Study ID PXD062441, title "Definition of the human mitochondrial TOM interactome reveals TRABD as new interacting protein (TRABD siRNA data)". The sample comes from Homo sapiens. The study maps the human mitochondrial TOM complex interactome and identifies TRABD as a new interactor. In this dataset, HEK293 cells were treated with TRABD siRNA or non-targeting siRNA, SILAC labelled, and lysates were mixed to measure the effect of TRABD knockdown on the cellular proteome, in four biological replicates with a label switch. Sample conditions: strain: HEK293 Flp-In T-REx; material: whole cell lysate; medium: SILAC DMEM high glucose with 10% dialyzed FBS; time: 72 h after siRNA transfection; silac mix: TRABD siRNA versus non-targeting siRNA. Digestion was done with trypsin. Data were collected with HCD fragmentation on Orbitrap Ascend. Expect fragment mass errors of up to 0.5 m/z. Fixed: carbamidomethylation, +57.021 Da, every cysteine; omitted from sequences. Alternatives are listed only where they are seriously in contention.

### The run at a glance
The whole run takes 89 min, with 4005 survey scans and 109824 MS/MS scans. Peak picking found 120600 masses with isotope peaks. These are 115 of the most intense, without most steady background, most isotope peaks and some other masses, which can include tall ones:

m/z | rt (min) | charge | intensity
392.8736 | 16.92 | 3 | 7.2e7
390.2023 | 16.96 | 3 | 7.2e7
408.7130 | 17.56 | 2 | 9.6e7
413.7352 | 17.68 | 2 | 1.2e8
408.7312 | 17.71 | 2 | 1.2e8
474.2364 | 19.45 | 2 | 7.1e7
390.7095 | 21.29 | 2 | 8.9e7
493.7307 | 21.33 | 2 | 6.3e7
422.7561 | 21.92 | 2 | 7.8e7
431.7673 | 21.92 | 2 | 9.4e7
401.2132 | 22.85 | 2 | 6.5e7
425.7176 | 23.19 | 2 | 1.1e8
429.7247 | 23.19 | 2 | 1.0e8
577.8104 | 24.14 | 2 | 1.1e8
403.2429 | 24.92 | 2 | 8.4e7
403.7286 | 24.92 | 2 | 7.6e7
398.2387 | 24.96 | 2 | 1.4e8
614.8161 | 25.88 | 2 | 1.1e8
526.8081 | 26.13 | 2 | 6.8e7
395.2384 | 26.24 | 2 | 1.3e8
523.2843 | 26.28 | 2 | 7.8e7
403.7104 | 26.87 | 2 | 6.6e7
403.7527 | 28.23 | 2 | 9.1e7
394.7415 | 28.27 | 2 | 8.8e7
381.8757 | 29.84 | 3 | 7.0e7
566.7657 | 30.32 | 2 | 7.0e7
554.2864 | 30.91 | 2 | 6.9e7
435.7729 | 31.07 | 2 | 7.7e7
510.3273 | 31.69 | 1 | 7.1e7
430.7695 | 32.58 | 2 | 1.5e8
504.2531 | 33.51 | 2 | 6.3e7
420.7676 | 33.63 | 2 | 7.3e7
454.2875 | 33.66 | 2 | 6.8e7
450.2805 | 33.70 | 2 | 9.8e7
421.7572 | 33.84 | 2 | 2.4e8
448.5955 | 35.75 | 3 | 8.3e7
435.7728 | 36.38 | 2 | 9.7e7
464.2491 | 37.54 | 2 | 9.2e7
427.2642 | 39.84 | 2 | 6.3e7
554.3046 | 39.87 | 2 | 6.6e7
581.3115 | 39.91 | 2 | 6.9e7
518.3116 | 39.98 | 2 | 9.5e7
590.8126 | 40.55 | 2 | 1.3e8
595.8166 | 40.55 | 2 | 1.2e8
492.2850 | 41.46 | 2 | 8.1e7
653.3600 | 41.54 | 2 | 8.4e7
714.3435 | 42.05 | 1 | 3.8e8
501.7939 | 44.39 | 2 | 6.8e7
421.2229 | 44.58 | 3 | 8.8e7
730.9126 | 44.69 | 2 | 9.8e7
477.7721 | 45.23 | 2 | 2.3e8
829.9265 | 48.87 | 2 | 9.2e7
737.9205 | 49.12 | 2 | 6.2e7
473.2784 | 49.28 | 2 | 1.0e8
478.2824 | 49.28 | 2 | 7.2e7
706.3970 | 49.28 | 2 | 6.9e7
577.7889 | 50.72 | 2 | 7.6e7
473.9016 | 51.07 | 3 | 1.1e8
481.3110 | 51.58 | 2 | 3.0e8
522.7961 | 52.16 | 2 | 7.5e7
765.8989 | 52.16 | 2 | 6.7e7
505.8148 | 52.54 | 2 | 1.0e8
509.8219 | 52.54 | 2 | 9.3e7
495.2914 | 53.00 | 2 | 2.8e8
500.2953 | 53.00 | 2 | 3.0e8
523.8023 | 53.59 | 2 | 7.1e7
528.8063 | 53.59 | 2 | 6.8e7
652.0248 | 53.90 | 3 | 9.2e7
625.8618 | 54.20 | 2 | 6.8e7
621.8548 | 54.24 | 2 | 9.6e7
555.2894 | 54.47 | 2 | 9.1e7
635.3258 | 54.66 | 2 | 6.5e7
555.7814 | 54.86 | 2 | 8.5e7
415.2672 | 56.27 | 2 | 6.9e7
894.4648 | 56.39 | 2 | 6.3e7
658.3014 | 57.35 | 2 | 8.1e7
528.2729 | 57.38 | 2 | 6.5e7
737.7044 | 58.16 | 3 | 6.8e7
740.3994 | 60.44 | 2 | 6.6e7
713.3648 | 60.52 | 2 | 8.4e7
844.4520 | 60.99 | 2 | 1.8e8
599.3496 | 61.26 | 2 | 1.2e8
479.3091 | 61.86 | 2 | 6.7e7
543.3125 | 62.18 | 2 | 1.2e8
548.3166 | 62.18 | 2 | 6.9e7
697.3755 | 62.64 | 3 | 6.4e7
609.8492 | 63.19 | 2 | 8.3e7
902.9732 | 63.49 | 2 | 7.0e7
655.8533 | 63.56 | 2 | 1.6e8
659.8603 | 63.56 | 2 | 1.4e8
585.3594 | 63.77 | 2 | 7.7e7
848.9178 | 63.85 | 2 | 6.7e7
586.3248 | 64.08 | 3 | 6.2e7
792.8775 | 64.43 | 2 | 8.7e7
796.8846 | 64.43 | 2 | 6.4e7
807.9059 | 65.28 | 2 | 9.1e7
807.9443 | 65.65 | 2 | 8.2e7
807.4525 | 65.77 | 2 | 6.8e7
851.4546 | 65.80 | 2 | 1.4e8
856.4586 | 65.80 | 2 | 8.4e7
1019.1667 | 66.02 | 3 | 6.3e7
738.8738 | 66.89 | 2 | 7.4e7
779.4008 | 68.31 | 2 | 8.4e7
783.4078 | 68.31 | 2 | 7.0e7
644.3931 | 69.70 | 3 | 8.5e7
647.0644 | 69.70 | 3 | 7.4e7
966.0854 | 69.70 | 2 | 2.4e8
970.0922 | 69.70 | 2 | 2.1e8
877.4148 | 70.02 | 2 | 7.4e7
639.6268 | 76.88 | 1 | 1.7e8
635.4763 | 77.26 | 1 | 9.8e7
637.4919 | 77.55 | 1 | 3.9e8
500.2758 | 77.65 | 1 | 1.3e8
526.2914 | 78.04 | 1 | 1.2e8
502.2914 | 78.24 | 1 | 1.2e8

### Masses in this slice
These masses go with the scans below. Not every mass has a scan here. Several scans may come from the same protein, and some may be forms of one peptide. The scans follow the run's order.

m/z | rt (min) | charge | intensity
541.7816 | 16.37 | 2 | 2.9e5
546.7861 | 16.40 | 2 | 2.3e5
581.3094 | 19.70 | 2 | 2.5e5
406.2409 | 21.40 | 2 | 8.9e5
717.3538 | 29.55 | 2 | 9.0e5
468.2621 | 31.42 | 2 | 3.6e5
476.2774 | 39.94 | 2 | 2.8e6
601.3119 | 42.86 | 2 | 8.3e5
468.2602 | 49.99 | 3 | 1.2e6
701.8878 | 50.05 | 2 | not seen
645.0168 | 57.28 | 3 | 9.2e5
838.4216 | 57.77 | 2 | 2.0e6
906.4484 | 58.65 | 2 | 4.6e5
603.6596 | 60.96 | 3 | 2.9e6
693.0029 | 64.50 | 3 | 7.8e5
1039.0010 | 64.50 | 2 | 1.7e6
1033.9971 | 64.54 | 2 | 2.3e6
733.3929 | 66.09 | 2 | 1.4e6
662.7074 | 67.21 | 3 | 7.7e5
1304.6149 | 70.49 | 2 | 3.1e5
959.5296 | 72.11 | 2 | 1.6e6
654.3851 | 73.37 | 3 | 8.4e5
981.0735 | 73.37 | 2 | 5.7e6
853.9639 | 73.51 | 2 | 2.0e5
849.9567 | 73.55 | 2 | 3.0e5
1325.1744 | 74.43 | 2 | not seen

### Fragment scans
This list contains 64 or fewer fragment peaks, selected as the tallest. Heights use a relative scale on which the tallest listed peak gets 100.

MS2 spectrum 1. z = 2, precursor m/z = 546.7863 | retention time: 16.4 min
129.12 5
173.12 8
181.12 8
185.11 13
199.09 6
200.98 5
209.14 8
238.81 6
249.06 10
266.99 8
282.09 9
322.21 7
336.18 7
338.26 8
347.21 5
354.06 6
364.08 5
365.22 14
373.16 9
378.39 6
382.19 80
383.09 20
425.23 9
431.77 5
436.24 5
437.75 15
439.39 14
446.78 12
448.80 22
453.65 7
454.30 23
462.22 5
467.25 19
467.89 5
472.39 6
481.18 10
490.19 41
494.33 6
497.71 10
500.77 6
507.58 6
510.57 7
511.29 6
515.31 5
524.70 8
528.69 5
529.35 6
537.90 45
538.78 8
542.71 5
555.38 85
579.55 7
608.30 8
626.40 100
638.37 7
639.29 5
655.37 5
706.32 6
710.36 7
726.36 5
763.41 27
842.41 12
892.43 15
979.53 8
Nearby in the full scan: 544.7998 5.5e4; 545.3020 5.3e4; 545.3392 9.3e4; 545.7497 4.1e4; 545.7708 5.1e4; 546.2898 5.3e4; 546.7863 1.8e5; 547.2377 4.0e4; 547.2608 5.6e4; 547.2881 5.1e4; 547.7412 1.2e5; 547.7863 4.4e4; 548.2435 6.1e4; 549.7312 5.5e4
Top candidate: LSEHATAPTR[Label:13C(6)15N(4)] (near certain, 99%)
Protein: Deoxyuridine 5'-triphosphate nucleotidohydrolase, mitochondrial (DUT, P33316)
Explained peaks:
y1+ +R[Label:13C(6)15N(4)]: 185.11
y4+ +APT: 454.30
y5+ +T: 555.38
y6+ +A: 626.40
y7+ +H: 763.41
y7++: 382.19
y8+ +E: 892.43
y8++: 446.78
y9+ +S: 979.53
y9++: 490.19
b4+: 467.25
b6+ +AT: 639.29
b7+ +A: 710.36
y3-H2O+: 365.22
y4-H2O+: 436.24
y6-H2O+: 608.30
y8-H2O++: 437.75
a2+: 173.12
parent-H2O++: 537.90

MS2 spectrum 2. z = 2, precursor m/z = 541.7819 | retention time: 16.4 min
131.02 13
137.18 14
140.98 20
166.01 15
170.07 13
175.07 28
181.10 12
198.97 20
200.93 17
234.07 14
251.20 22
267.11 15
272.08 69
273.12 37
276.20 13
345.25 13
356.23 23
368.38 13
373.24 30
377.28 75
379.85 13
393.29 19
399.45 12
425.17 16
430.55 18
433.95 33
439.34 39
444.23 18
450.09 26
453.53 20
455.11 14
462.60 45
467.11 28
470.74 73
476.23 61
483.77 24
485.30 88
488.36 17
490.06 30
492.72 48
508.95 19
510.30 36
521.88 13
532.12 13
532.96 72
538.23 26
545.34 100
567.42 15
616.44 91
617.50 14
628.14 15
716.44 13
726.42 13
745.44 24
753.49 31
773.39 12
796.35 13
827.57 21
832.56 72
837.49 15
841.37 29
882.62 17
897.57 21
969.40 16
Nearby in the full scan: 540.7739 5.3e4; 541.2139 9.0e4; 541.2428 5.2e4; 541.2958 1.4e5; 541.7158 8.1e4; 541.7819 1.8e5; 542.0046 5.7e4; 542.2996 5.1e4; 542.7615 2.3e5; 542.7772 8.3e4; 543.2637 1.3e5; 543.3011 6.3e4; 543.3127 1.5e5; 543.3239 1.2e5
Compared with scan 1, this peptide measures about 10.01 Da lighter. Recurring here: scan 1's b4+. Moved by the same mass: scan 1's y1+ to 175.07, y4+ to 444.23, y5+ to 545.34, y6+ to 616.44, y7+ to 753.49.
Top candidate: LSEHATAPTR (near certain, 99%)
Protein: Deoxyuridine 5'-triphosphate nucleotidohydrolase, mitochondrial (DUT, P33316)
Explained peaks:
y1+ +R: 175.07
y2+ +T: 276.20
y3+ +P: 373.24
y4+ +A: 444.23
y5+ +T: 545.34
y6+ +A: 616.44
y7+ +H: 753.49
y7++: 377.28
y8+ +E: 882.62
y9+ +S: 969.40
y9++: 485.30
b4+: 467.11
b5+ +A: 538.23
parent-H2O++: 532.96
y6+ 13C: 617.50

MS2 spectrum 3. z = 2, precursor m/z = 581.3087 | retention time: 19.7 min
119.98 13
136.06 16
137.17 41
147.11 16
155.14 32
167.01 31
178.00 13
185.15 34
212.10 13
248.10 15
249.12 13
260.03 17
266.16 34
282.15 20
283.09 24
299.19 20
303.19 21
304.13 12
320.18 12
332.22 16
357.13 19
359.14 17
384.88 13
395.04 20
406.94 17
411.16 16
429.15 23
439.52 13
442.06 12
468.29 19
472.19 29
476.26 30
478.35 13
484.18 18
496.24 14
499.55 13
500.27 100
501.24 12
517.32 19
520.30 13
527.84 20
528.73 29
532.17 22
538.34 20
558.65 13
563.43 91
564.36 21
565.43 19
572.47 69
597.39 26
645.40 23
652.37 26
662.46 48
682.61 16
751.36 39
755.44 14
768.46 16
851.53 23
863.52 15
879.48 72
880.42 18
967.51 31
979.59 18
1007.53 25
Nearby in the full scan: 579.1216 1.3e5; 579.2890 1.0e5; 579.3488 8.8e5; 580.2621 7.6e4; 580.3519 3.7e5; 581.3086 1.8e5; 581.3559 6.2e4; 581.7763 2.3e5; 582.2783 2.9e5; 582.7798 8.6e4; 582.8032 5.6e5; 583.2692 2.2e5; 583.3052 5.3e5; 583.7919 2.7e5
Top candidate: R[Label:13C(6)15N(4)]DFAPPGQQK[Label:13C(6)15N(2)] (near certain, 99%)
Protein: Voltage-gated monoatomic cation channel TMEM109 (TMEM109, Q9BVC6)
Explained peaks:
y1+ +K[Label:13C(6)15N(2)]: 155.14
y4+ +GQQ: 468.29
y6+ +PP: 662.46
b2+ +R[Label:13C(6)15N(4)]D: 282.15
b3+ +F: 429.15
b4+ +A: 500.27
b5+ +P: 597.39
b7+ +PG: 751.36
b8+ +Q: 879.48
b9+ +Q: 1007.53
y1-H2O+: 137.17
y2-NH3+: 266.16
y6-NH3+: 645.40
a4+: 472.19
y2+ or y5++: 283.09
b3-H2O+ or y3+: 411.16
parent-H2O++: 572.47
imm(F): 119.98
b4+ 13C: 501.24

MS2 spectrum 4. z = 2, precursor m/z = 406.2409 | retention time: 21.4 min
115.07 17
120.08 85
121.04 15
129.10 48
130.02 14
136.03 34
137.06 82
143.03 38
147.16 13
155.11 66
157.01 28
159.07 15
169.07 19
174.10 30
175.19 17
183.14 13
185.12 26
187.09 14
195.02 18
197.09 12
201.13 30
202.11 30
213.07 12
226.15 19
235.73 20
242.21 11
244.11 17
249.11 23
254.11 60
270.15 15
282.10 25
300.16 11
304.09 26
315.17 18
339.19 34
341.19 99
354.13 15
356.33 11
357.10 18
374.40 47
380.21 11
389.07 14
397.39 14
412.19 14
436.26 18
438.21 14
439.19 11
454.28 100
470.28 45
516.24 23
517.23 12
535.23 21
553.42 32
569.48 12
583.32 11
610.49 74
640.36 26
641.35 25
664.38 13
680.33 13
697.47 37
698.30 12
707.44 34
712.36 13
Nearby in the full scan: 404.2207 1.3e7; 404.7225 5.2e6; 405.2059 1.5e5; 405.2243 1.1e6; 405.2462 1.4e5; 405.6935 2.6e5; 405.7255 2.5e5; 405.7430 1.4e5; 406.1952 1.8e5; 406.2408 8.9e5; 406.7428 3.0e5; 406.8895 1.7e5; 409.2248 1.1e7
Top candidate: NSGVISVK[Label:13C(6)15N(2)] (near certain, 99%)
Protein: Copine-3 (CPNE3, O75131)
Explained peaks:
y1+ +K[Label:13C(6)15N(2)]: 155.11
y2+ +V: 254.11
y3+ +S: 341.19
y4+ +I: 454.28
y5+ +V: 553.42
y6+ +G: 610.49
y7+ +S: 697.47
b2+ +NS: 202.11
y1-H2O+: 137.06
y4-H2O+: 436.26
b2-NH3+: 185.12
b7-NH3+: 640.36
a2+: 174.10
parent-H2O++: 397.39
y7+ 13C: 698.30

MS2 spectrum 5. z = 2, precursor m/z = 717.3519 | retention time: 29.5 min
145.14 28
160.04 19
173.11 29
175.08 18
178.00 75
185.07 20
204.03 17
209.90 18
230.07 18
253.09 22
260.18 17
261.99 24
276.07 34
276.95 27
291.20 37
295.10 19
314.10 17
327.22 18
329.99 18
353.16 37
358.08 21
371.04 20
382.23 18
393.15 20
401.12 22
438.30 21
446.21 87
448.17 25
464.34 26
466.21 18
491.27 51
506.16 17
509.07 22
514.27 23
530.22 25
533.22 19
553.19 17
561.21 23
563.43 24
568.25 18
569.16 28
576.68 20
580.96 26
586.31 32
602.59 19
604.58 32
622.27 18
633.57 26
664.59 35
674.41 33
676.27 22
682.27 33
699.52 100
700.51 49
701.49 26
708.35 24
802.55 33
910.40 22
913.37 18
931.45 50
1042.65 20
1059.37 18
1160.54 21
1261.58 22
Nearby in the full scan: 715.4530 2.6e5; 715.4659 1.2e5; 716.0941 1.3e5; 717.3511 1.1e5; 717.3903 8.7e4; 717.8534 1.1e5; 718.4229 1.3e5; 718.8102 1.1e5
Top candidate: TATTQETDGFQVK[Label:13C(6)15N(2)] (near certain, 99%)
Protein: SWI/SNF-related matrix-associated actin-dependent regulator of chromatin subfamily D member 1 (SMARCD1, Q96GM5)
Explained peaks:
y3+ +QVK[Label:13C(6)15N(2)]: 382.23
y5+ +GF: 586.31
y7+ +TD: 802.55
y8+ +E: 931.45
y8++: 466.21
y9+ +Q: 1059.37
y9++: 530.22
y10+ +T: 1160.54
y10++: 580.96
b2+ +TA: 173.11
y5-H2O+: 568.25
y8-H2O+: 913.37
a2+: 145.14
y11+ or b12-H2O+: 1261.58
parent-H2O++: 708.35

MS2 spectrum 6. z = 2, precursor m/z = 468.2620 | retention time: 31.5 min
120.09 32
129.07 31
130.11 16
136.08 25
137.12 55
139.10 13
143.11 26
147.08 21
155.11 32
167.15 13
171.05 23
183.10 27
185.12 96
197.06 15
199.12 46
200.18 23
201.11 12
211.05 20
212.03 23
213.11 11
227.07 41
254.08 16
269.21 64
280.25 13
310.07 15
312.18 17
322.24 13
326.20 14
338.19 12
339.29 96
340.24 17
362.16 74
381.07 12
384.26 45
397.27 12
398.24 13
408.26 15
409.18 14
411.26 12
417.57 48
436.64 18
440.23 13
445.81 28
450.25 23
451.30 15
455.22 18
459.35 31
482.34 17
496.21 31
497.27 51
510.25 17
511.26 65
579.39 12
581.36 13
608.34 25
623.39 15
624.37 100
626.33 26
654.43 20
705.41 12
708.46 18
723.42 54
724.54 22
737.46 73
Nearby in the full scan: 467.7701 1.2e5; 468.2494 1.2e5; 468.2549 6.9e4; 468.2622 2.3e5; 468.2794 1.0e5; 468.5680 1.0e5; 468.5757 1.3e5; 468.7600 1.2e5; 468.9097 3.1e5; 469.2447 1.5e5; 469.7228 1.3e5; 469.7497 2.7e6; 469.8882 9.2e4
Top candidate: TPLLGDGPR[Label:13C(6)15N(4)] (near certain, 99%)
Protein: pre-mRNA 3' end processing protein WDR33 (WDR33, Q9C0J8)
Explained peaks:
y1+ +R[Label:13C(6)15N(4)]: 185.12
y3+ +GP: 339.29
y5+ +GD: 511.26
y6+ +L: 624.37
y7+ +L: 737.46
b2+ +TP: 199.12
b3+ +L: 312.18
b5+ +LG: 482.34
b7+ +DG: 654.43
y1-H2O+: 167.15
y3-NH3+: 322.24
b6-H2O+: 579.39
a2+: 171.05
parent-H2O++: 459.35

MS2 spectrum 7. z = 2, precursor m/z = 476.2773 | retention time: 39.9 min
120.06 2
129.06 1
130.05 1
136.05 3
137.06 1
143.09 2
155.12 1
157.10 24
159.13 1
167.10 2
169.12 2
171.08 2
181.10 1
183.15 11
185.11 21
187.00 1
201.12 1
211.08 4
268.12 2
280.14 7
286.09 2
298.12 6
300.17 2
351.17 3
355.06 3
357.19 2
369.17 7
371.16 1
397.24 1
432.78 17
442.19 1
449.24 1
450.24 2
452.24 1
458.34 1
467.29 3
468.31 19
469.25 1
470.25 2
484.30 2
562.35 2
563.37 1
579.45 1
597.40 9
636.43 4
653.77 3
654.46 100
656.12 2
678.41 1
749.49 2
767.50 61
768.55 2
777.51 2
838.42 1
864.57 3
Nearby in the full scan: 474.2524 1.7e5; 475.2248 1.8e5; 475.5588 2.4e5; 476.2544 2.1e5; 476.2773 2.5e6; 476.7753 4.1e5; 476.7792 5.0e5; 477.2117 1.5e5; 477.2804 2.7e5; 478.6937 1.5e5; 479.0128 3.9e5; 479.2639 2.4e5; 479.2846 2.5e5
Top candidate: SPLGEVAIR[Label:13C(6)15N(4)] (near certain, 99%)
Protein: Copine-3 (CPNE3, O75131)
Explained peaks:
y3+ +AIR[Label:13C(6)15N(4)]: 369.17
y4+ +V: 468.31
y5+ +E: 597.40
y6+ +G: 654.46
y7+ +L: 767.50
y8+ +P: 864.57
y8++: 432.78
b4+: 355.06
y3-H2O+: 351.17
a2+: 157.10
b2+ or y1+: 185.11
y4+ 13C: 469.25
y7+ 13C: 768.55

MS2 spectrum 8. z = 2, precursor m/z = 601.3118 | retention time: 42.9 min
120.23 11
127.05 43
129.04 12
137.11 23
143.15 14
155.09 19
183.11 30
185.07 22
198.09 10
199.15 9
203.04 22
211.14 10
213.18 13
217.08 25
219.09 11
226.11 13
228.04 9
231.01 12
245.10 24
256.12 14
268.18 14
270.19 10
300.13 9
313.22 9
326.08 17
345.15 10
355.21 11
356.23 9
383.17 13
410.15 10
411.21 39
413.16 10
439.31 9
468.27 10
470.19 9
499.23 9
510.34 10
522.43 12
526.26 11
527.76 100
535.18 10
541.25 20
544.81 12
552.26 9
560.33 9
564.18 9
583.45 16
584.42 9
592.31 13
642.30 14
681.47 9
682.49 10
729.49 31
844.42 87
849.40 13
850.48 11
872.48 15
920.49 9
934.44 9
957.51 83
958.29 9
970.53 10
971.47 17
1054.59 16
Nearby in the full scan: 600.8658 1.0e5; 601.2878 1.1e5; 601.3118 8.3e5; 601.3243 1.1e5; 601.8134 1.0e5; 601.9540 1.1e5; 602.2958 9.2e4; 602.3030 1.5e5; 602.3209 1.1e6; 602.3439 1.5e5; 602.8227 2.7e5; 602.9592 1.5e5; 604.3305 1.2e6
Top candidate: FPLDSTGSELK[Label:13C(6)15N(2)] (near certain, 99%)
Protein: Ubiquitin domain-containing protein UBFD1 (UBFD1, O14562)
Explained peaks:
y1+ +K[Label:13C(6)15N(2)]: 155.09
y2+ +L: 268.18
y5+ +GSE: 541.25
y6+ +T: 642.30
y7+ +S: 729.49
y8+ +D: 844.42
y9+ +L: 957.51
y10+ +P: 1054.59
y10++: 527.76
b2+ +FP: 245.10
b5+ +LDS: 560.33
b9+: 934.44
y1-H2O+: 137.11
a2+: 217.08
parent-H2O++: 592.31

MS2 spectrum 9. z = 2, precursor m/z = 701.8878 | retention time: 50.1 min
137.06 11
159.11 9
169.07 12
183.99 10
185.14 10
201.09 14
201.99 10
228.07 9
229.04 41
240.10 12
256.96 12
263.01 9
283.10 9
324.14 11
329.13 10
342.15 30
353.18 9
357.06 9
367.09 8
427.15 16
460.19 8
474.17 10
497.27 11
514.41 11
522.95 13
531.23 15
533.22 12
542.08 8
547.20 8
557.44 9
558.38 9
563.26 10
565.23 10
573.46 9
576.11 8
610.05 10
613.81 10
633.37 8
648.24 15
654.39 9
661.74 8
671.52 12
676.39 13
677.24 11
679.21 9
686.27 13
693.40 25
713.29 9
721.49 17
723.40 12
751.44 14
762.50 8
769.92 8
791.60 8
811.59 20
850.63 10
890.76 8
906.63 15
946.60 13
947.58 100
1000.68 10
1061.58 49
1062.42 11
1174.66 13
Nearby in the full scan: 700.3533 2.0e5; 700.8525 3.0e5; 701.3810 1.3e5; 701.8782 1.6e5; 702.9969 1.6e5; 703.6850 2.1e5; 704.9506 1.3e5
Top candidate: NNLNPVWR[Label:13C(6)15N(4)]PFK[Label:13C(6)15N(2)] (near certain, 99%)
Protein: Copine-3 (CPNE3, O75131)
Explained peaks:
y4+: 565.23
y5+ +W: 751.44
y6+ +V: 850.63
y7+ +P: 947.58
y8+ +N: 1061.58
y9+ +L: 1174.66
b2+ +NN: 229.04
b3+ +L: 342.15
y1-H2O+: 137.06
b3-H2O+: 324.14
a2+: 201.09
imm(W): 159.11
y8+ 13C: 1062.42

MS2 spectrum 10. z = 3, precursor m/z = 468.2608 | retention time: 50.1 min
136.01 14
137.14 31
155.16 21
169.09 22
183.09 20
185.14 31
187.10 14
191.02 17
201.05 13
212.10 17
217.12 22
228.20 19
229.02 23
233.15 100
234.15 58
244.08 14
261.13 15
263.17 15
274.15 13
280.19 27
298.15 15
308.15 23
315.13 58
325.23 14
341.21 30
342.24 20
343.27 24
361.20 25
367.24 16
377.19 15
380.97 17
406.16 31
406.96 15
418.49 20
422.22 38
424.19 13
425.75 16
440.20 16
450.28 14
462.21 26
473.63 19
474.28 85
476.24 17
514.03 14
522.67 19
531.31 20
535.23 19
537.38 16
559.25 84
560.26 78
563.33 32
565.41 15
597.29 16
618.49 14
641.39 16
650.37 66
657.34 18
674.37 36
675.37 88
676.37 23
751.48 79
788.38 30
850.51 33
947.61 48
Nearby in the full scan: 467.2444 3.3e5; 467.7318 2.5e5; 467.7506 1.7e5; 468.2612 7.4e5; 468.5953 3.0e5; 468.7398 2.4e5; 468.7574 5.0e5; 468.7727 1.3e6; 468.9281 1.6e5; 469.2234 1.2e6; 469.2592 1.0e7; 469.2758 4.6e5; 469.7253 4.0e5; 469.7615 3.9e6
Same neutral mass as scan 9, at another charge and at about the same time. The peaks in common include scan 9's b2+, y4+, y5+, y6+ and y7+.
Top candidate: NNLNPVWR[Label:13C(6)15N(4)]PFK[Label:13C(6)15N(2)] (near certain, 99%)
Protein: Copine-3 (CPNE3, O75131)
Explained peaks:
y1+ +K[Label:13C(6)15N(2)]: 155.16
y4+ +R[Label:13C(6)15N(4)]PF: 565.41
y5+ +W: 751.48
y6+ +V: 850.51
y6++: 425.75
y7+ +P: 947.61
y7++: 474.28
y8++ +N: 531.31
b2+ +NN: 229.02
y1-H2O+: 137.14
b2-NH3+: 212.10
b3-NH3+: 325.23
a2+: 201.05

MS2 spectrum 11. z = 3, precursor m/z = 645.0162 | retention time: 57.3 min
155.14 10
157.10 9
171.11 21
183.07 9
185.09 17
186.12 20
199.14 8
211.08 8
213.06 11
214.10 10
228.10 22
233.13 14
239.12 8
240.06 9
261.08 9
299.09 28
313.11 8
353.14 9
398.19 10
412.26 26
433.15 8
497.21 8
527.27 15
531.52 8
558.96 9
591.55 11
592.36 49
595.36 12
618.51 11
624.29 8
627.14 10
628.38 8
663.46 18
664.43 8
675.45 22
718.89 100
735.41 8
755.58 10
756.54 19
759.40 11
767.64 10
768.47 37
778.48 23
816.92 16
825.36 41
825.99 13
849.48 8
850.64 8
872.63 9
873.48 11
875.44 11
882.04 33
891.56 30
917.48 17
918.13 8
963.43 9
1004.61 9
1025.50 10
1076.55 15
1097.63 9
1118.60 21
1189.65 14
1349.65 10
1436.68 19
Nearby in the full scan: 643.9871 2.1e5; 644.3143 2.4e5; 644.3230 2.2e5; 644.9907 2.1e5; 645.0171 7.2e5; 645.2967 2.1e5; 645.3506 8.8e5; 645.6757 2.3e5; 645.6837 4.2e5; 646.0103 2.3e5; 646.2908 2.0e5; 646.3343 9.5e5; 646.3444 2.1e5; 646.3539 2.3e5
Top candidate: VALNVSCANLLDK[Label:13C(6)15N(2)]DIGSK[Label:13C(6)15N(2)] (near certain, 99%)
Protein: Copine-3 (CPNE3, O75131)
Explained peaks:
y1+ +K[Label:13C(6)15N(2)]: 155.14
y3+ +GS: 299.09
y4+ +I: 412.26
y5+ +D: 527.27
y6+ +K[Label:13C(6)15N(2)]: 663.46
y7+ +D: 778.48
y8+ +L: 891.56
y9+ +L: 1004.61
y10+ +N: 1118.60
y11+ +A: 1189.65
y11++: 595.36
y12+ +C: 1349.65
y12++: 675.45
y13+ +S: 1436.68
y13++: 718.89
y14++ +V: 768.47
y15++ +N: 825.36
y16++ +L: 882.04
y17++ +A: 917.48
b2+ +VA: 171.11
b4+ +LN: 398.19
b5+ +V: 497.21
y14-H2O++: 759.40
b10-NH3+: 1025.50
y6+ 13C: 664.43

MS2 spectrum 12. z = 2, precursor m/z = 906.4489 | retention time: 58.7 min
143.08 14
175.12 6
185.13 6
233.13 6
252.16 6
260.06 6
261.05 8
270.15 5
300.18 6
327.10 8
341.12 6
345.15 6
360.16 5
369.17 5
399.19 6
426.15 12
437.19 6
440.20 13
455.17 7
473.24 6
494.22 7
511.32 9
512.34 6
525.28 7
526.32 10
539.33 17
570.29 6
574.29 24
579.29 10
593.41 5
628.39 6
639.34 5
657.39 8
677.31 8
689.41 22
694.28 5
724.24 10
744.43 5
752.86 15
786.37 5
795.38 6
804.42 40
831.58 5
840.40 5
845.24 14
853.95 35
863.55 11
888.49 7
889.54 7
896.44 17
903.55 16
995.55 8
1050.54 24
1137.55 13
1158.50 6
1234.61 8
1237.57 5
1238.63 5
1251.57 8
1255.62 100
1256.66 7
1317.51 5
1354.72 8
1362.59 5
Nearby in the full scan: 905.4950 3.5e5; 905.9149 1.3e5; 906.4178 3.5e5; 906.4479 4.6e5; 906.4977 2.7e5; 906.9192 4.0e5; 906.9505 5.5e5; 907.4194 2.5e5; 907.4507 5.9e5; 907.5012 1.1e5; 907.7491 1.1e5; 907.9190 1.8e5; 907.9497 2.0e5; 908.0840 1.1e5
Top candidate: GIEGTVPYVTTDYNFK[Label:13C(6)15N(2)] (near certain, 99%)
Protein: Polynucleotide 5'-hydroxyl-kinase NOL9 (NOL9, Q5SY16)
Explained peaks:
y4+: 579.29
y5+ +D: 694.28
y6+ +T: 795.38
y7+ +T: 896.44
y8+ +V: 995.55
y9+ +Y: 1158.50
y10+ +P: 1255.62
y10++: 628.39
y11+ +V: 1354.72
b3+ +GIE: 300.18
y3-NH3+: 399.19
y5-NH3+: 677.31
y10-H2O+: 1237.57
b5-H2O+: 440.20
b6-H2O+: 539.33
a2+: 143.08
a9+: 888.49
y10+ 13C: 1256.66

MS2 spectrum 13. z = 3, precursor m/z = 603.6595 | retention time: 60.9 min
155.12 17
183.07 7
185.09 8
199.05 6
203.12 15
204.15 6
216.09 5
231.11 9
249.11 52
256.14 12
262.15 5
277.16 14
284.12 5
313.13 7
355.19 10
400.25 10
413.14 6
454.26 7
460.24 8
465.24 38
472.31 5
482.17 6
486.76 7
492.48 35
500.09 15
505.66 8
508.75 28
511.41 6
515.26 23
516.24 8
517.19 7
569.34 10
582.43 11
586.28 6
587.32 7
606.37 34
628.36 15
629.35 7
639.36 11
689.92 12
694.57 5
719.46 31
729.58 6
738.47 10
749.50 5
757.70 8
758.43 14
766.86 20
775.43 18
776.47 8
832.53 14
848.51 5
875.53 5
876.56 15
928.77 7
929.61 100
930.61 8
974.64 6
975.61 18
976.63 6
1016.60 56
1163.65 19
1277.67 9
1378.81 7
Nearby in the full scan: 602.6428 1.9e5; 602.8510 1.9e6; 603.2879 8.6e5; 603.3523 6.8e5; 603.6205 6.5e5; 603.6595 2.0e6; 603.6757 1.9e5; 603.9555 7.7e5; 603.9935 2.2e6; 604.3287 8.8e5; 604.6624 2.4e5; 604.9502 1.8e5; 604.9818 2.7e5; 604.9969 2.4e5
Top candidate: LYGPTNFSPIINHVAR[Label:13C(6)15N(4)] (near certain, 99%)
Protein: Copine-3 (CPNE3, O75131)
Explained peaks:
y1+ +R[Label:13C(6)15N(4)]: 185.09
y2+ +A: 256.14
y3+ +V: 355.19
y4+ +H: 492.48
y5+ +N: 606.37
y6+ +I: 719.46
y7+ +I: 832.53
y8+ +P: 929.61
y8++: 465.24
y9+ +S: 1016.60
y9++: 508.75
y10+ +F: 1163.65
y10++: 582.43
y11+ +N: 1277.67
y11++: 639.36
y12+ +T: 1378.81
y12++: 689.92
y12+++: 460.24
y13++ +P: 738.47
y14++ +G: 766.86
y15++ +Y: 848.51
b2+ +LY: 277.16
b4++ +GP: 216.09
y13-H2O++: 729.58
b5-NH3+: 515.26
b6-H2O+: 628.36
b7-H2O+: 775.43
a2+: 249.11
b5-NH3+ 13C: 516.24
y8+ 13C: 930.61

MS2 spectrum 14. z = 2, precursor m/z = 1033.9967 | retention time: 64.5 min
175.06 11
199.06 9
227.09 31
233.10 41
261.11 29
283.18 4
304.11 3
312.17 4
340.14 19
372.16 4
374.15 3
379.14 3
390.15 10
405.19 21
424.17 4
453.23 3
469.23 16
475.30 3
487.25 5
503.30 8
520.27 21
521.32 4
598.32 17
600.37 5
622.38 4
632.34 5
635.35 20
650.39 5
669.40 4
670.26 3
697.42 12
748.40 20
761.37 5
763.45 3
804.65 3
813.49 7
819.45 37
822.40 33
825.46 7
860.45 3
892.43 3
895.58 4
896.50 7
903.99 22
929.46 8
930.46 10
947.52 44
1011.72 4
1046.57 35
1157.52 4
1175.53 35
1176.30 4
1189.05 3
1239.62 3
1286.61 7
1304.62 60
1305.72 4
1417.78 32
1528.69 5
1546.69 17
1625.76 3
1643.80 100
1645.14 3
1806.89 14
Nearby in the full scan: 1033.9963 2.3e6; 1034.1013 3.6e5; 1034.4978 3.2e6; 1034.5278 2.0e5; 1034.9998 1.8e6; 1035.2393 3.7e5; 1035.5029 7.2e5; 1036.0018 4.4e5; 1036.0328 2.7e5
Top candidate: IFYPEIEEVQALDDTER (near certain, 99%)
Protein: Deoxyuridine 5'-triphosphate nucleotidohydrolase, mitochondrial (DUT, P33316)
Explained peaks:
y1+ +R: 175.06
y2+ +E: 304.11
y3+ +T: 405.19
y4+ +D: 520.27
y5+ +D: 635.35
y6+ +L: 748.40
y7+ +A: 819.45
y8+ +Q: 947.52
y9+ +V: 1046.57
y10+ +E: 1175.53
y11+ +E: 1304.62
y12+ +I: 1417.78
y13+ +E: 1546.69
y14+ +P: 1643.80
y14++: 822.40
y15+ +Y: 1806.89
y15++: 903.99
b2+ +IF: 261.11
b3+ +Y: 424.17
b4+ +P: 521.32
b5+ +E: 650.39
b6+ +I: 763.45
b7+ +E: 892.43
y8-H2O+: 929.46
y8-NH3+: 930.46
y10-H2O+: 1157.52
y11-H2O+: 1286.61
y13-H2O+: 1528.69
y14-H2O+: 1625.76
y14-H2O++: 813.49
b5-H2O+: 632.34
a2+: 233.10
a5+: 622.38
y11+ 13C: 1305.72

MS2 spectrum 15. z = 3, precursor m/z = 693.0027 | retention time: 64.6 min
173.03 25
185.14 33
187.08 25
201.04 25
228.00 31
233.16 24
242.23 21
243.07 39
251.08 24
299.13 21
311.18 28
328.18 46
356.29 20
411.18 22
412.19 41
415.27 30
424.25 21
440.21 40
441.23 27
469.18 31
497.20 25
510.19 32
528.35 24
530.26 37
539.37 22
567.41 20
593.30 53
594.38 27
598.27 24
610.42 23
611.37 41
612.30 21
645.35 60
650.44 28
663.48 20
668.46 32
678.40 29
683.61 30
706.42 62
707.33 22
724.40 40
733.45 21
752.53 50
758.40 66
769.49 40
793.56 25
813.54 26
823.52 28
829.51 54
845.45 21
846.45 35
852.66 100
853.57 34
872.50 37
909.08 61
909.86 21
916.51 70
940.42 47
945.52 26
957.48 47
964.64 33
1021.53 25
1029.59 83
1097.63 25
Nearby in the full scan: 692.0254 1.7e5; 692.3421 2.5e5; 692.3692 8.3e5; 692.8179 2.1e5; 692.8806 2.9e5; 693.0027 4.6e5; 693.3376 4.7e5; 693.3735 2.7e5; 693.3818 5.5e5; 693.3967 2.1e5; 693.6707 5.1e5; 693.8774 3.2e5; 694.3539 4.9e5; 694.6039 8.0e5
Relative to scan 14, the neutral mass is about 10.01 Da heavier. Recurring here: that scan's b3+ and b5+. Moved by the same mass: scan 14's y1+ to 185.14, y3+ to 415.27, y4+ to 530.26, y5+ to 645.35, y6+ to 758.40.
Top candidate: IFYPEIEEVQALDDTER[Label:13C(6)15N(4)] (near certain, 99%)
Protein: Deoxyuridine 5'-triphosphate nucleotidohydrolase, mitochondrial (DUT, P33316)
Explained peaks:
y1+ +R[Label:13C(6)15N(4)]: 185.14
y3+ +TE: 415.27
y4+ +D: 530.26
y5+ +D: 645.35
y6+ +L: 758.40
y7+ +A: 829.51
y8+ +Q: 957.48
y10++ +EV: 593.30
y15++: 909.08
b3+ +IFY: 424.25
b5+ +PE: 650.44
b8+ +IEE: 1021.53
a2+: 233.16

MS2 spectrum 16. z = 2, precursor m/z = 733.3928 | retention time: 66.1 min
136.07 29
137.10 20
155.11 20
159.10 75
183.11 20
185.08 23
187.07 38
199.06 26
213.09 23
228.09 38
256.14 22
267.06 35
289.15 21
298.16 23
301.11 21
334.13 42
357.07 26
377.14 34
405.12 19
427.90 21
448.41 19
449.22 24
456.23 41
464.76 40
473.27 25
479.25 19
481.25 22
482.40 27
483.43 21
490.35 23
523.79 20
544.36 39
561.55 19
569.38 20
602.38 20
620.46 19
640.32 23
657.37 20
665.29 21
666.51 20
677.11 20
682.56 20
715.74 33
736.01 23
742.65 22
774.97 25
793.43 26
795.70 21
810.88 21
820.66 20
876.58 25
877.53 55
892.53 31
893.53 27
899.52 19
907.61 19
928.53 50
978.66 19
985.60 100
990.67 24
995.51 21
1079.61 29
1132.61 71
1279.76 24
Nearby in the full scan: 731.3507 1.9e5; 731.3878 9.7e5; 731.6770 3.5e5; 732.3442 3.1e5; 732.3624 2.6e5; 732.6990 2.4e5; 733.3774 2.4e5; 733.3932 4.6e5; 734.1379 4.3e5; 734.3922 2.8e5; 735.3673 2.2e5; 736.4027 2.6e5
Top candidate: SVFFGPDFITVTK[Label:13C(6)15N(2)] (near certain, 99%)
Protein: NFU1 iron-sulfur cluster scaffold homolog, mitochondrial (NFU1, Q9UMS0)
Explained peaks:
y1+ +K[Label:13C(6)15N(2)]: 155.11
y2+ +T: 256.14
y4+ +TV: 456.23
y5+ +I: 569.38
y8+ +PDF: 928.53
y8++: 464.76
y9+ +G: 985.60
y10+ +F: 1132.61
y11+ +F: 1279.76
y11++: 640.32
b2+ +SV: 187.07
b3+ +F: 334.13
b4+ +F: 481.25
a2+: 159.10

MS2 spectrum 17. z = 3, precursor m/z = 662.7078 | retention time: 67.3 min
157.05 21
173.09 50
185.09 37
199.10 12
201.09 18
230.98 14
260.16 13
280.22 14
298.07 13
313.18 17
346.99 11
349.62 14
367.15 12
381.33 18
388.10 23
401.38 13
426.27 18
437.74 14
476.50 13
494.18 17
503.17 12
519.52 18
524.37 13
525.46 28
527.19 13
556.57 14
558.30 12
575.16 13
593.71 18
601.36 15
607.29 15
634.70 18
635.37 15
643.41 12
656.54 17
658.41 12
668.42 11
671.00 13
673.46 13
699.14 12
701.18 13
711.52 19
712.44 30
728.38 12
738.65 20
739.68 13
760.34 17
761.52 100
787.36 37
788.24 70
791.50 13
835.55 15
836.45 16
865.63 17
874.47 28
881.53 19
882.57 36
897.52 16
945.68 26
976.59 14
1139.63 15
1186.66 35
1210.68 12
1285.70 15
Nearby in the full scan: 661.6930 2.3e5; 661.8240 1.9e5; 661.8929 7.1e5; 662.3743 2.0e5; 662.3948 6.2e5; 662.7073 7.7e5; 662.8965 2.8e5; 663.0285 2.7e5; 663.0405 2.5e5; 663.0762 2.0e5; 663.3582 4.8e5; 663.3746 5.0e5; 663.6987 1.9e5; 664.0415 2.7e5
Top candidate: TVNCLLVGAIAIPHCVLK[Label:13C(6)15N(2)] (near certain, 99%)
Protein: Polynucleotide 5'-hydroxyl-kinase NOL9 (NOL9, Q5SY16)
Explained peaks:
y3+ +VLK[Label:13C(6)15N(2)]: 367.15
y4+ +C: 527.19
y6+ +PH: 761.52
y6++: 381.33
y7+ +I: 874.47
y7++: 437.74
y11+: 1186.66
y11++: 593.71
y12+ +V: 1285.70
y12++: 643.41
y15++ +CLL: 836.45
y15+++: 558.30
b2+ +TV: 201.09
b3-NH3+: 298.07
a2+: 173.09

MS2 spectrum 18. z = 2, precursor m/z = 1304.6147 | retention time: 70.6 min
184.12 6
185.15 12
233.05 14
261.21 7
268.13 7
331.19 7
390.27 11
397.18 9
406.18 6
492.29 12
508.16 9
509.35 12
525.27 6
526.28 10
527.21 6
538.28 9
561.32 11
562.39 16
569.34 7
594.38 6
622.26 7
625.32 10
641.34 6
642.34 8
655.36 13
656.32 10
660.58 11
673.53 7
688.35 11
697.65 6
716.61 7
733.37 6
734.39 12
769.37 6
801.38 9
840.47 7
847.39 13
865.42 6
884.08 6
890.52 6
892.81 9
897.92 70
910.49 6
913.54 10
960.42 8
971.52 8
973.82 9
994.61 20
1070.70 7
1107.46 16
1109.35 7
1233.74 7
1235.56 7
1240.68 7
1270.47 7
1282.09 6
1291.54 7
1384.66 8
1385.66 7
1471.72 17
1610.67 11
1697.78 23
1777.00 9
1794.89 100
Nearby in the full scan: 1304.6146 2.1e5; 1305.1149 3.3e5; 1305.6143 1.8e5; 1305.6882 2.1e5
Top candidate: LFEYGGFPPESNYLFLGDYVDR[Label:13C(6)15N(4)] (near certain, 99%)
Protein: Serine/threonine-protein phosphatase PP1-alpha catalytic subunit (PPP1CA, P62136) (or a close relative)
Explained peaks:
y1+ +R[Label:13C(6)15N(4)]: 185.15
y4+ +YVD: 562.39
y6+ +GD: 734.39
y7+ +L: 847.39
y8+ +F: 994.61
y9+ +L: 1107.46
y11+ +NY: 1384.66
y12+ +S: 1471.72
y14+ +PE: 1697.78
y15+ +P: 1794.89
y15++: 897.92
y16++ +F: 971.52
b2+ +LF: 261.21
b3+ +E: 390.27
y14-H2O++: 840.47
a2+: 233.05
a4+: 525.27
y11+ 13C: 1385.66

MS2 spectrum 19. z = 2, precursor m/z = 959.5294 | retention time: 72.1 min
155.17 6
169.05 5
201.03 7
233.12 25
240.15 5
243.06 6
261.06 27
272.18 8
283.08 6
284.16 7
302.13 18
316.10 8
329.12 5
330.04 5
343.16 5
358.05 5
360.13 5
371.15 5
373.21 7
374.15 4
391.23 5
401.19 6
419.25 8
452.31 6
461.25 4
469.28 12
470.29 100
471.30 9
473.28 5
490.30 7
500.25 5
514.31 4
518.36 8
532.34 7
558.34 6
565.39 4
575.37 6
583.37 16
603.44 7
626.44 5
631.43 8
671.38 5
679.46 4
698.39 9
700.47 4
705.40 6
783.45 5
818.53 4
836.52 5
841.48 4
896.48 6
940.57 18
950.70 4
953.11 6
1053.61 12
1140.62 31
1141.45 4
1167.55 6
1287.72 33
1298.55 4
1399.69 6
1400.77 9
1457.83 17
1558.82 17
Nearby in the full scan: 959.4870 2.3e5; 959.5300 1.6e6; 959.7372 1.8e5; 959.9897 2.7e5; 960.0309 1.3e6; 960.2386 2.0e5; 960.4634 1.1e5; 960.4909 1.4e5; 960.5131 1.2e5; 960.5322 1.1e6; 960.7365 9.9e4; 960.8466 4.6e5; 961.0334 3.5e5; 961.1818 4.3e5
Top candidate: LFVTGLFSLNQDIPAFK[Label:13C(6)15N(2)] (near certain, 99%)
Protein: Exportin-1 (XPO1, O14980)
Explained peaks:
y1+ +K[Label:13C(6)15N(2)]: 155.17
y2+ +F: 302.13
y3+ +A: 373.21
y4+ +P: 470.29
y5+ +I: 583.37
y6+ +D: 698.39
y8+ +NQ: 940.57
y9+ +L: 1053.61
y10+ +S: 1140.62
y11+ +F: 1287.72
y12+ +L: 1400.77
y13+ +G: 1457.83
y14+ +T: 1558.82
b2+ +LF: 261.06
b3+ +V: 360.13
b4+ +T: 461.25
b5+ +G: 518.36
b6+ +L: 631.43
y2-H2O+: 284.16
y4-H2O+: 452.31
y5-H2O+: 565.39
b2-H2O+: 243.06
b5-H2O+: 500.25
a2+: 233.12
a5+: 490.30
a6+: 603.44
y4+ 13C: 471.30
y10+ 13C: 1141.45

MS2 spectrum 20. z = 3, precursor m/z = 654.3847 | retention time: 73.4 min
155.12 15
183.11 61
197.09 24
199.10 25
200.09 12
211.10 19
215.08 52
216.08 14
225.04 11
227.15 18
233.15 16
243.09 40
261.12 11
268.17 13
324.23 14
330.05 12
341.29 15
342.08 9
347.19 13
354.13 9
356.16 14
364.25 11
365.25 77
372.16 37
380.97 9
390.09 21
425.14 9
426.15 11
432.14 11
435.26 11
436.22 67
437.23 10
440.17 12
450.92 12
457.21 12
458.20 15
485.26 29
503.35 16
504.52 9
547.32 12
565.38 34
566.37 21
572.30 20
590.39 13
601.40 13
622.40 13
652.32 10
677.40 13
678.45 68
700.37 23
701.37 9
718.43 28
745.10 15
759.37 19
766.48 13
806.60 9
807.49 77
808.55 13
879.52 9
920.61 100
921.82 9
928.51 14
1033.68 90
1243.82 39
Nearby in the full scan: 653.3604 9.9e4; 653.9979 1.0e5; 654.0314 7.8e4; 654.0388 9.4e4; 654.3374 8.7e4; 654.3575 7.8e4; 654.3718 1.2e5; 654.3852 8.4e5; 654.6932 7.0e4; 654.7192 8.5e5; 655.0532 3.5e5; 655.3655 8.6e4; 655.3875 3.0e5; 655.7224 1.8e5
Top candidate: EIFLSQPILLELEAPLK[Label:13C(6)15N(2)] (near certain, 99%)
Protein: Serine/threonine-protein phosphatase PP1-alpha catalytic subunit (PPP1CA, P62136) (or a close relative)
Explained peaks:
y1+ +K[Label:13C(6)15N(2)]: 155.12
y2+ +L: 268.17
y3+ +P: 365.25
y3++: 183.11
y4+ +A: 436.22
y5+ +E: 565.38
y6+ +L: 678.45
y7+ +E: 807.49
y8+ +L: 920.61
y9+ +L: 1033.68
y11+ +PI: 1243.82
y11++: 622.40
b2+ +EI: 243.09
b3+ +F: 390.09
b4+ +L: 503.35
b5+ +S: 590.39
b6+ +Q: 718.43
b8+ +PI: 928.51
y5-H2O+: 547.32
b3-H2O+: 372.16
b4-H2O+: 485.26
b5-H2O+: 572.30
b6-H2O+: 700.37
a2+: 215.08
y4+ 13C: 437.23
y7+ 13C: 808.55

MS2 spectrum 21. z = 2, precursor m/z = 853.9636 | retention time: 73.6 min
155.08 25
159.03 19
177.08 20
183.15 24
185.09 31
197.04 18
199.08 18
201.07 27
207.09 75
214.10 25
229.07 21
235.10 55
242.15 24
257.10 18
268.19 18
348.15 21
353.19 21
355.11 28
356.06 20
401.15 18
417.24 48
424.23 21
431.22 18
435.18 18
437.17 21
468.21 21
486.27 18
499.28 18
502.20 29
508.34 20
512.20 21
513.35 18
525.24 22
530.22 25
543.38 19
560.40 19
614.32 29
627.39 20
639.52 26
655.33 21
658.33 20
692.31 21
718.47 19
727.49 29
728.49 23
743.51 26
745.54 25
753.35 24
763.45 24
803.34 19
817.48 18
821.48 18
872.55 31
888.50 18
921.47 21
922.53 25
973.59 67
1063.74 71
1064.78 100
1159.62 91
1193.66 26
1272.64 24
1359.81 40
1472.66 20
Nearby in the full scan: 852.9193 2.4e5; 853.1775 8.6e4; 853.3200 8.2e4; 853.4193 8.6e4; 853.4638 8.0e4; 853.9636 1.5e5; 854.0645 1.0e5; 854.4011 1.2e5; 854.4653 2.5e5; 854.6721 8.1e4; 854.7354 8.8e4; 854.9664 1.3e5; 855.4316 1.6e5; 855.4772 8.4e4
Top candidate: AYLSIWTELQAYIK[Label:13C(6)15N(2)] (near certain, 99%)
Protein: Adenylyl cyclase-associated protein 1 (CAP1, Q01518)
Explained peaks:
y1+ +K[Label:13C(6)15N(2)]: 155.08
y2+ +I: 268.19
y3+ +Y: 431.22
y4+ +A: 502.20
y6+ +LQ: 743.51
y7+ +E: 872.55
y8+ +T: 973.59
y9+ +W: 1159.62
y10+ +I: 1272.64
y11+ +S: 1359.81
b2+ +AY: 235.10
b3+ +L: 348.15
b4+ +S: 435.18
b4-H2O+: 417.24
b5-H2O+: 530.22
b7-H2O+: 817.48
a2+: 207.09
imm(W): 159.03

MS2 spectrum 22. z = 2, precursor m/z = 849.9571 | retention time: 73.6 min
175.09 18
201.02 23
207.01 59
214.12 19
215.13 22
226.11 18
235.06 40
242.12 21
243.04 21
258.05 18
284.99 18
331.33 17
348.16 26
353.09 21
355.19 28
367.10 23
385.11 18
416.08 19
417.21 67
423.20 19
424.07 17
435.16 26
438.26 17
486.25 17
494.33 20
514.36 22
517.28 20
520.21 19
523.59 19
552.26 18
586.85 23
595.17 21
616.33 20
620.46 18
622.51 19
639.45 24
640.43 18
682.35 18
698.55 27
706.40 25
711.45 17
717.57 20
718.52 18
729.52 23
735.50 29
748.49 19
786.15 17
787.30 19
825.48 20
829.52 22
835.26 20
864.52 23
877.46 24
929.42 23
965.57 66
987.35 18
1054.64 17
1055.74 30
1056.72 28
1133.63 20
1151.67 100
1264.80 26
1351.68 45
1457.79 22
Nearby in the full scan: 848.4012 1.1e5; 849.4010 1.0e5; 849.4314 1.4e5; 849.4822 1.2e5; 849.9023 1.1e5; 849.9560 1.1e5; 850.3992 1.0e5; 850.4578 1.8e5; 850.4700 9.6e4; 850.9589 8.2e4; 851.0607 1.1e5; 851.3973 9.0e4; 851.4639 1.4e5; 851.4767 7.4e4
Compared with scan 21, the neutral mass is about 8.01 Da lighter. Recurring here: that scan's b2+, b3+ and b4+. Moved by the same mass: scan 21's y3+ to 423.20, y4+ to 494.33, y6+ to 735.50, y7+ to 864.52, y8+ to 965.57.
Top candidate: AYLSIWTELQAYIK (near certain, 99%)
Protein: Adenylyl cyclase-associated protein 1 (CAP1, Q01518)
Explained peaks:
y3+ +YIK: 423.20
y4+ +A: 494.33
y5+ +Q: 622.51
y6+ +L: 735.50
y7+ +E: 864.52
y8+ +T: 965.57
y9+ +W: 1151.67
y10+ +I: 1264.80
y11+ +S: 1351.68
b2+ +AY: 235.06
b3+ +L: 348.16
b4+ +S: 435.16
y6-H2O+: 717.57
y9-H2O+: 1133.63
b4-H2O+: 417.21
a2+: 207.01
a5+: 520.21
a6+: 706.40

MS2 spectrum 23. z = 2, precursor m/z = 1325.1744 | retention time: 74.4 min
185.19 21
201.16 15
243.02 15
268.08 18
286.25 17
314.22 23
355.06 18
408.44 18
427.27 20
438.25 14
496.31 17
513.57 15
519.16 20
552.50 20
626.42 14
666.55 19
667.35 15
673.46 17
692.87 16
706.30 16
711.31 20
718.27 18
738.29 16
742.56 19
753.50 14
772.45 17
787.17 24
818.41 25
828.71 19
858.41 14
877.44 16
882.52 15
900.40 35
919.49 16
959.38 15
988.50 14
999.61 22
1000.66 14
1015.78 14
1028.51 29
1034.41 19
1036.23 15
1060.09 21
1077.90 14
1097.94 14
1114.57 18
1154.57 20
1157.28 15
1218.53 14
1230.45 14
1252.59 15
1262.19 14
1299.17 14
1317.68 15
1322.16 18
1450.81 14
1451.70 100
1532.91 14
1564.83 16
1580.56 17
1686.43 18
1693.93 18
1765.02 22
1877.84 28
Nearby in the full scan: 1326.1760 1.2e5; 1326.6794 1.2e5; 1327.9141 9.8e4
Top candidate: EALAQCVLAEIPQQVVGYFNTYK[Label:13C(6)15N(2)] (near certain, 99%)
Protein: Copine-3 (CPNE3, O75131)
Explained peaks:
y7+: 900.40
y8+ +V: 999.61
y12+: 1451.70
y13+ +I: 1564.83
y14+ +E: 1693.93
y15+ +A: 1765.02
y16+ +L: 1877.84
b2+ +EA: 201.16
b3+ +L: 314.22
b6+ +AQC: 673.46
b7+ +V: 772.45
y7-H2O+: 882.52
b5-NH3+: 496.31
a3+: 286.25
y8+ 13C: 1000.66

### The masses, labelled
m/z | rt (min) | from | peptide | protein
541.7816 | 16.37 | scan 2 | LSEHATAPTR | DUT
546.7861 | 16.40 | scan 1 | LSEHATAPTR[Label:13C(6)15N(4)] | DUT
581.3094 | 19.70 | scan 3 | R[Label:13C(6)15N(4)]DFAPPGQQK[Label:13C(6)15N(2)] | TMEM109
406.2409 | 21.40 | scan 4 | NSGVISVK[Label:13C(6)15N(2)] | CPNE3
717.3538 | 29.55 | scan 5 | TATTQETDGFQVK[Label:13C(6)15N(2)] | SMARCD1
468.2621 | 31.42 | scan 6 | TPLLGDGPR[Label:13C(6)15N(4)] | WDR33
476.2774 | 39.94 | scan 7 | SPLGEVAIR[Label:13C(6)15N(4)] | CPNE3
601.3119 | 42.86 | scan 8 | FPLDSTGSELK[Label:13C(6)15N(2)] | UBFD1
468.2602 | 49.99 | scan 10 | NNLNPVWR[Label:13C(6)15N(4)]PFK[Label:13C(6)15N(2)] | CPNE3
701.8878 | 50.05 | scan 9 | NNLNPVWR[Label:13C(6)15N(4)]PFK[Label:13C(6)15N(2)] | CPNE3
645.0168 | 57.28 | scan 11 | VALNVSCANLLDK[Label:13C(6)15N(2)]DIGSK[Label:13C(6)15N(2)] | CPNE3
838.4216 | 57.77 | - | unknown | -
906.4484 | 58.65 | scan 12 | GIEGTVPYVTTDYNFK[Label:13C(6)15N(2)] | NOL9
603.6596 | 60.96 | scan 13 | LYGPTNFSPIINHVAR[Label:13C(6)15N(4)] | CPNE3
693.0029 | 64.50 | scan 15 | IFYPEIEEVQALDDTER[Label:13C(6)15N(4)] | DUT
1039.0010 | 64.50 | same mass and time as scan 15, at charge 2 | IFYPEIEEVQALDDTER[Label:13C(6)15N(4)] | DUT
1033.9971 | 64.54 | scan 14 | IFYPEIEEVQALDDTER | DUT
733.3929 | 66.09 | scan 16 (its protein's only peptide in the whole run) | SVFFGPDFITVTK[Label:13C(6)15N(2)] | NFU1 (rests on one peptide)
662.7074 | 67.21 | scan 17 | TVNCLLVGAIAIPHCVLK[Label:13C(6)15N(2)] | NOL9
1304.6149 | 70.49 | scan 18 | LFEYGGFPPESNYLFLGDYVDR[Label:13C(6)15N(4)] | PPP1CA (or a close relative)
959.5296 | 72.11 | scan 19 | LFVTGLFSLNQDIPAFK[Label:13C(6)15N(2)] | XPO1
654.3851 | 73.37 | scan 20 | EIFLSQPILLELEAPLK[Label:13C(6)15N(2)] | PPP1CA (or a close relative)
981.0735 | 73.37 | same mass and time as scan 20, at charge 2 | EIFLSQPILLELEAPLK[Label:13C(6)15N(2)] | PPP1CA (or a close relative)
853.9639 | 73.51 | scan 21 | AYLSIWTELQAYIK[Label:13C(6)15N(2)] | CAP1
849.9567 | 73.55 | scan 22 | AYLSIWTELQAYIK | CAP1
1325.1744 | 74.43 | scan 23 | EALAQCVLAEIPQQVVGYFNTYK[Label:13C(6)15N(2)] | CPNE3

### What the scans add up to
- Scans 1, 2, 14 and 15: 2 peptides of Deoxyuridine 5'-triphosphate nucleotidohydrolase, mitochondrial (DUT, P33316). These scans cover residues 119-128 and 225-241 of its 252 residues.
- Scans 4, 7, 9, 10, 11, 13 and 23: 6 peptides of Copine-3 (CPNE3, O75131). These scans cover residues 9-26, 185-195, 263-270, 391-406, 476-484 and 501-523 of its 537 residues.
- Scans 12 and 17: 2 peptides of Polynucleotide 5'-hydroxyl-kinase NOL9 (NOL9, Q5SY16). These scans cover residues 634-651 and 655-670 of its 702 residues.
- Scans 18 and 20: 2 peptides of Serine/threonine-protein phosphatase PP1-alpha catalytic subunit (PPP1CA, P62136). These scans cover residues 44-60 and 75-96 of its 330 residues. Each could also come from a close relative.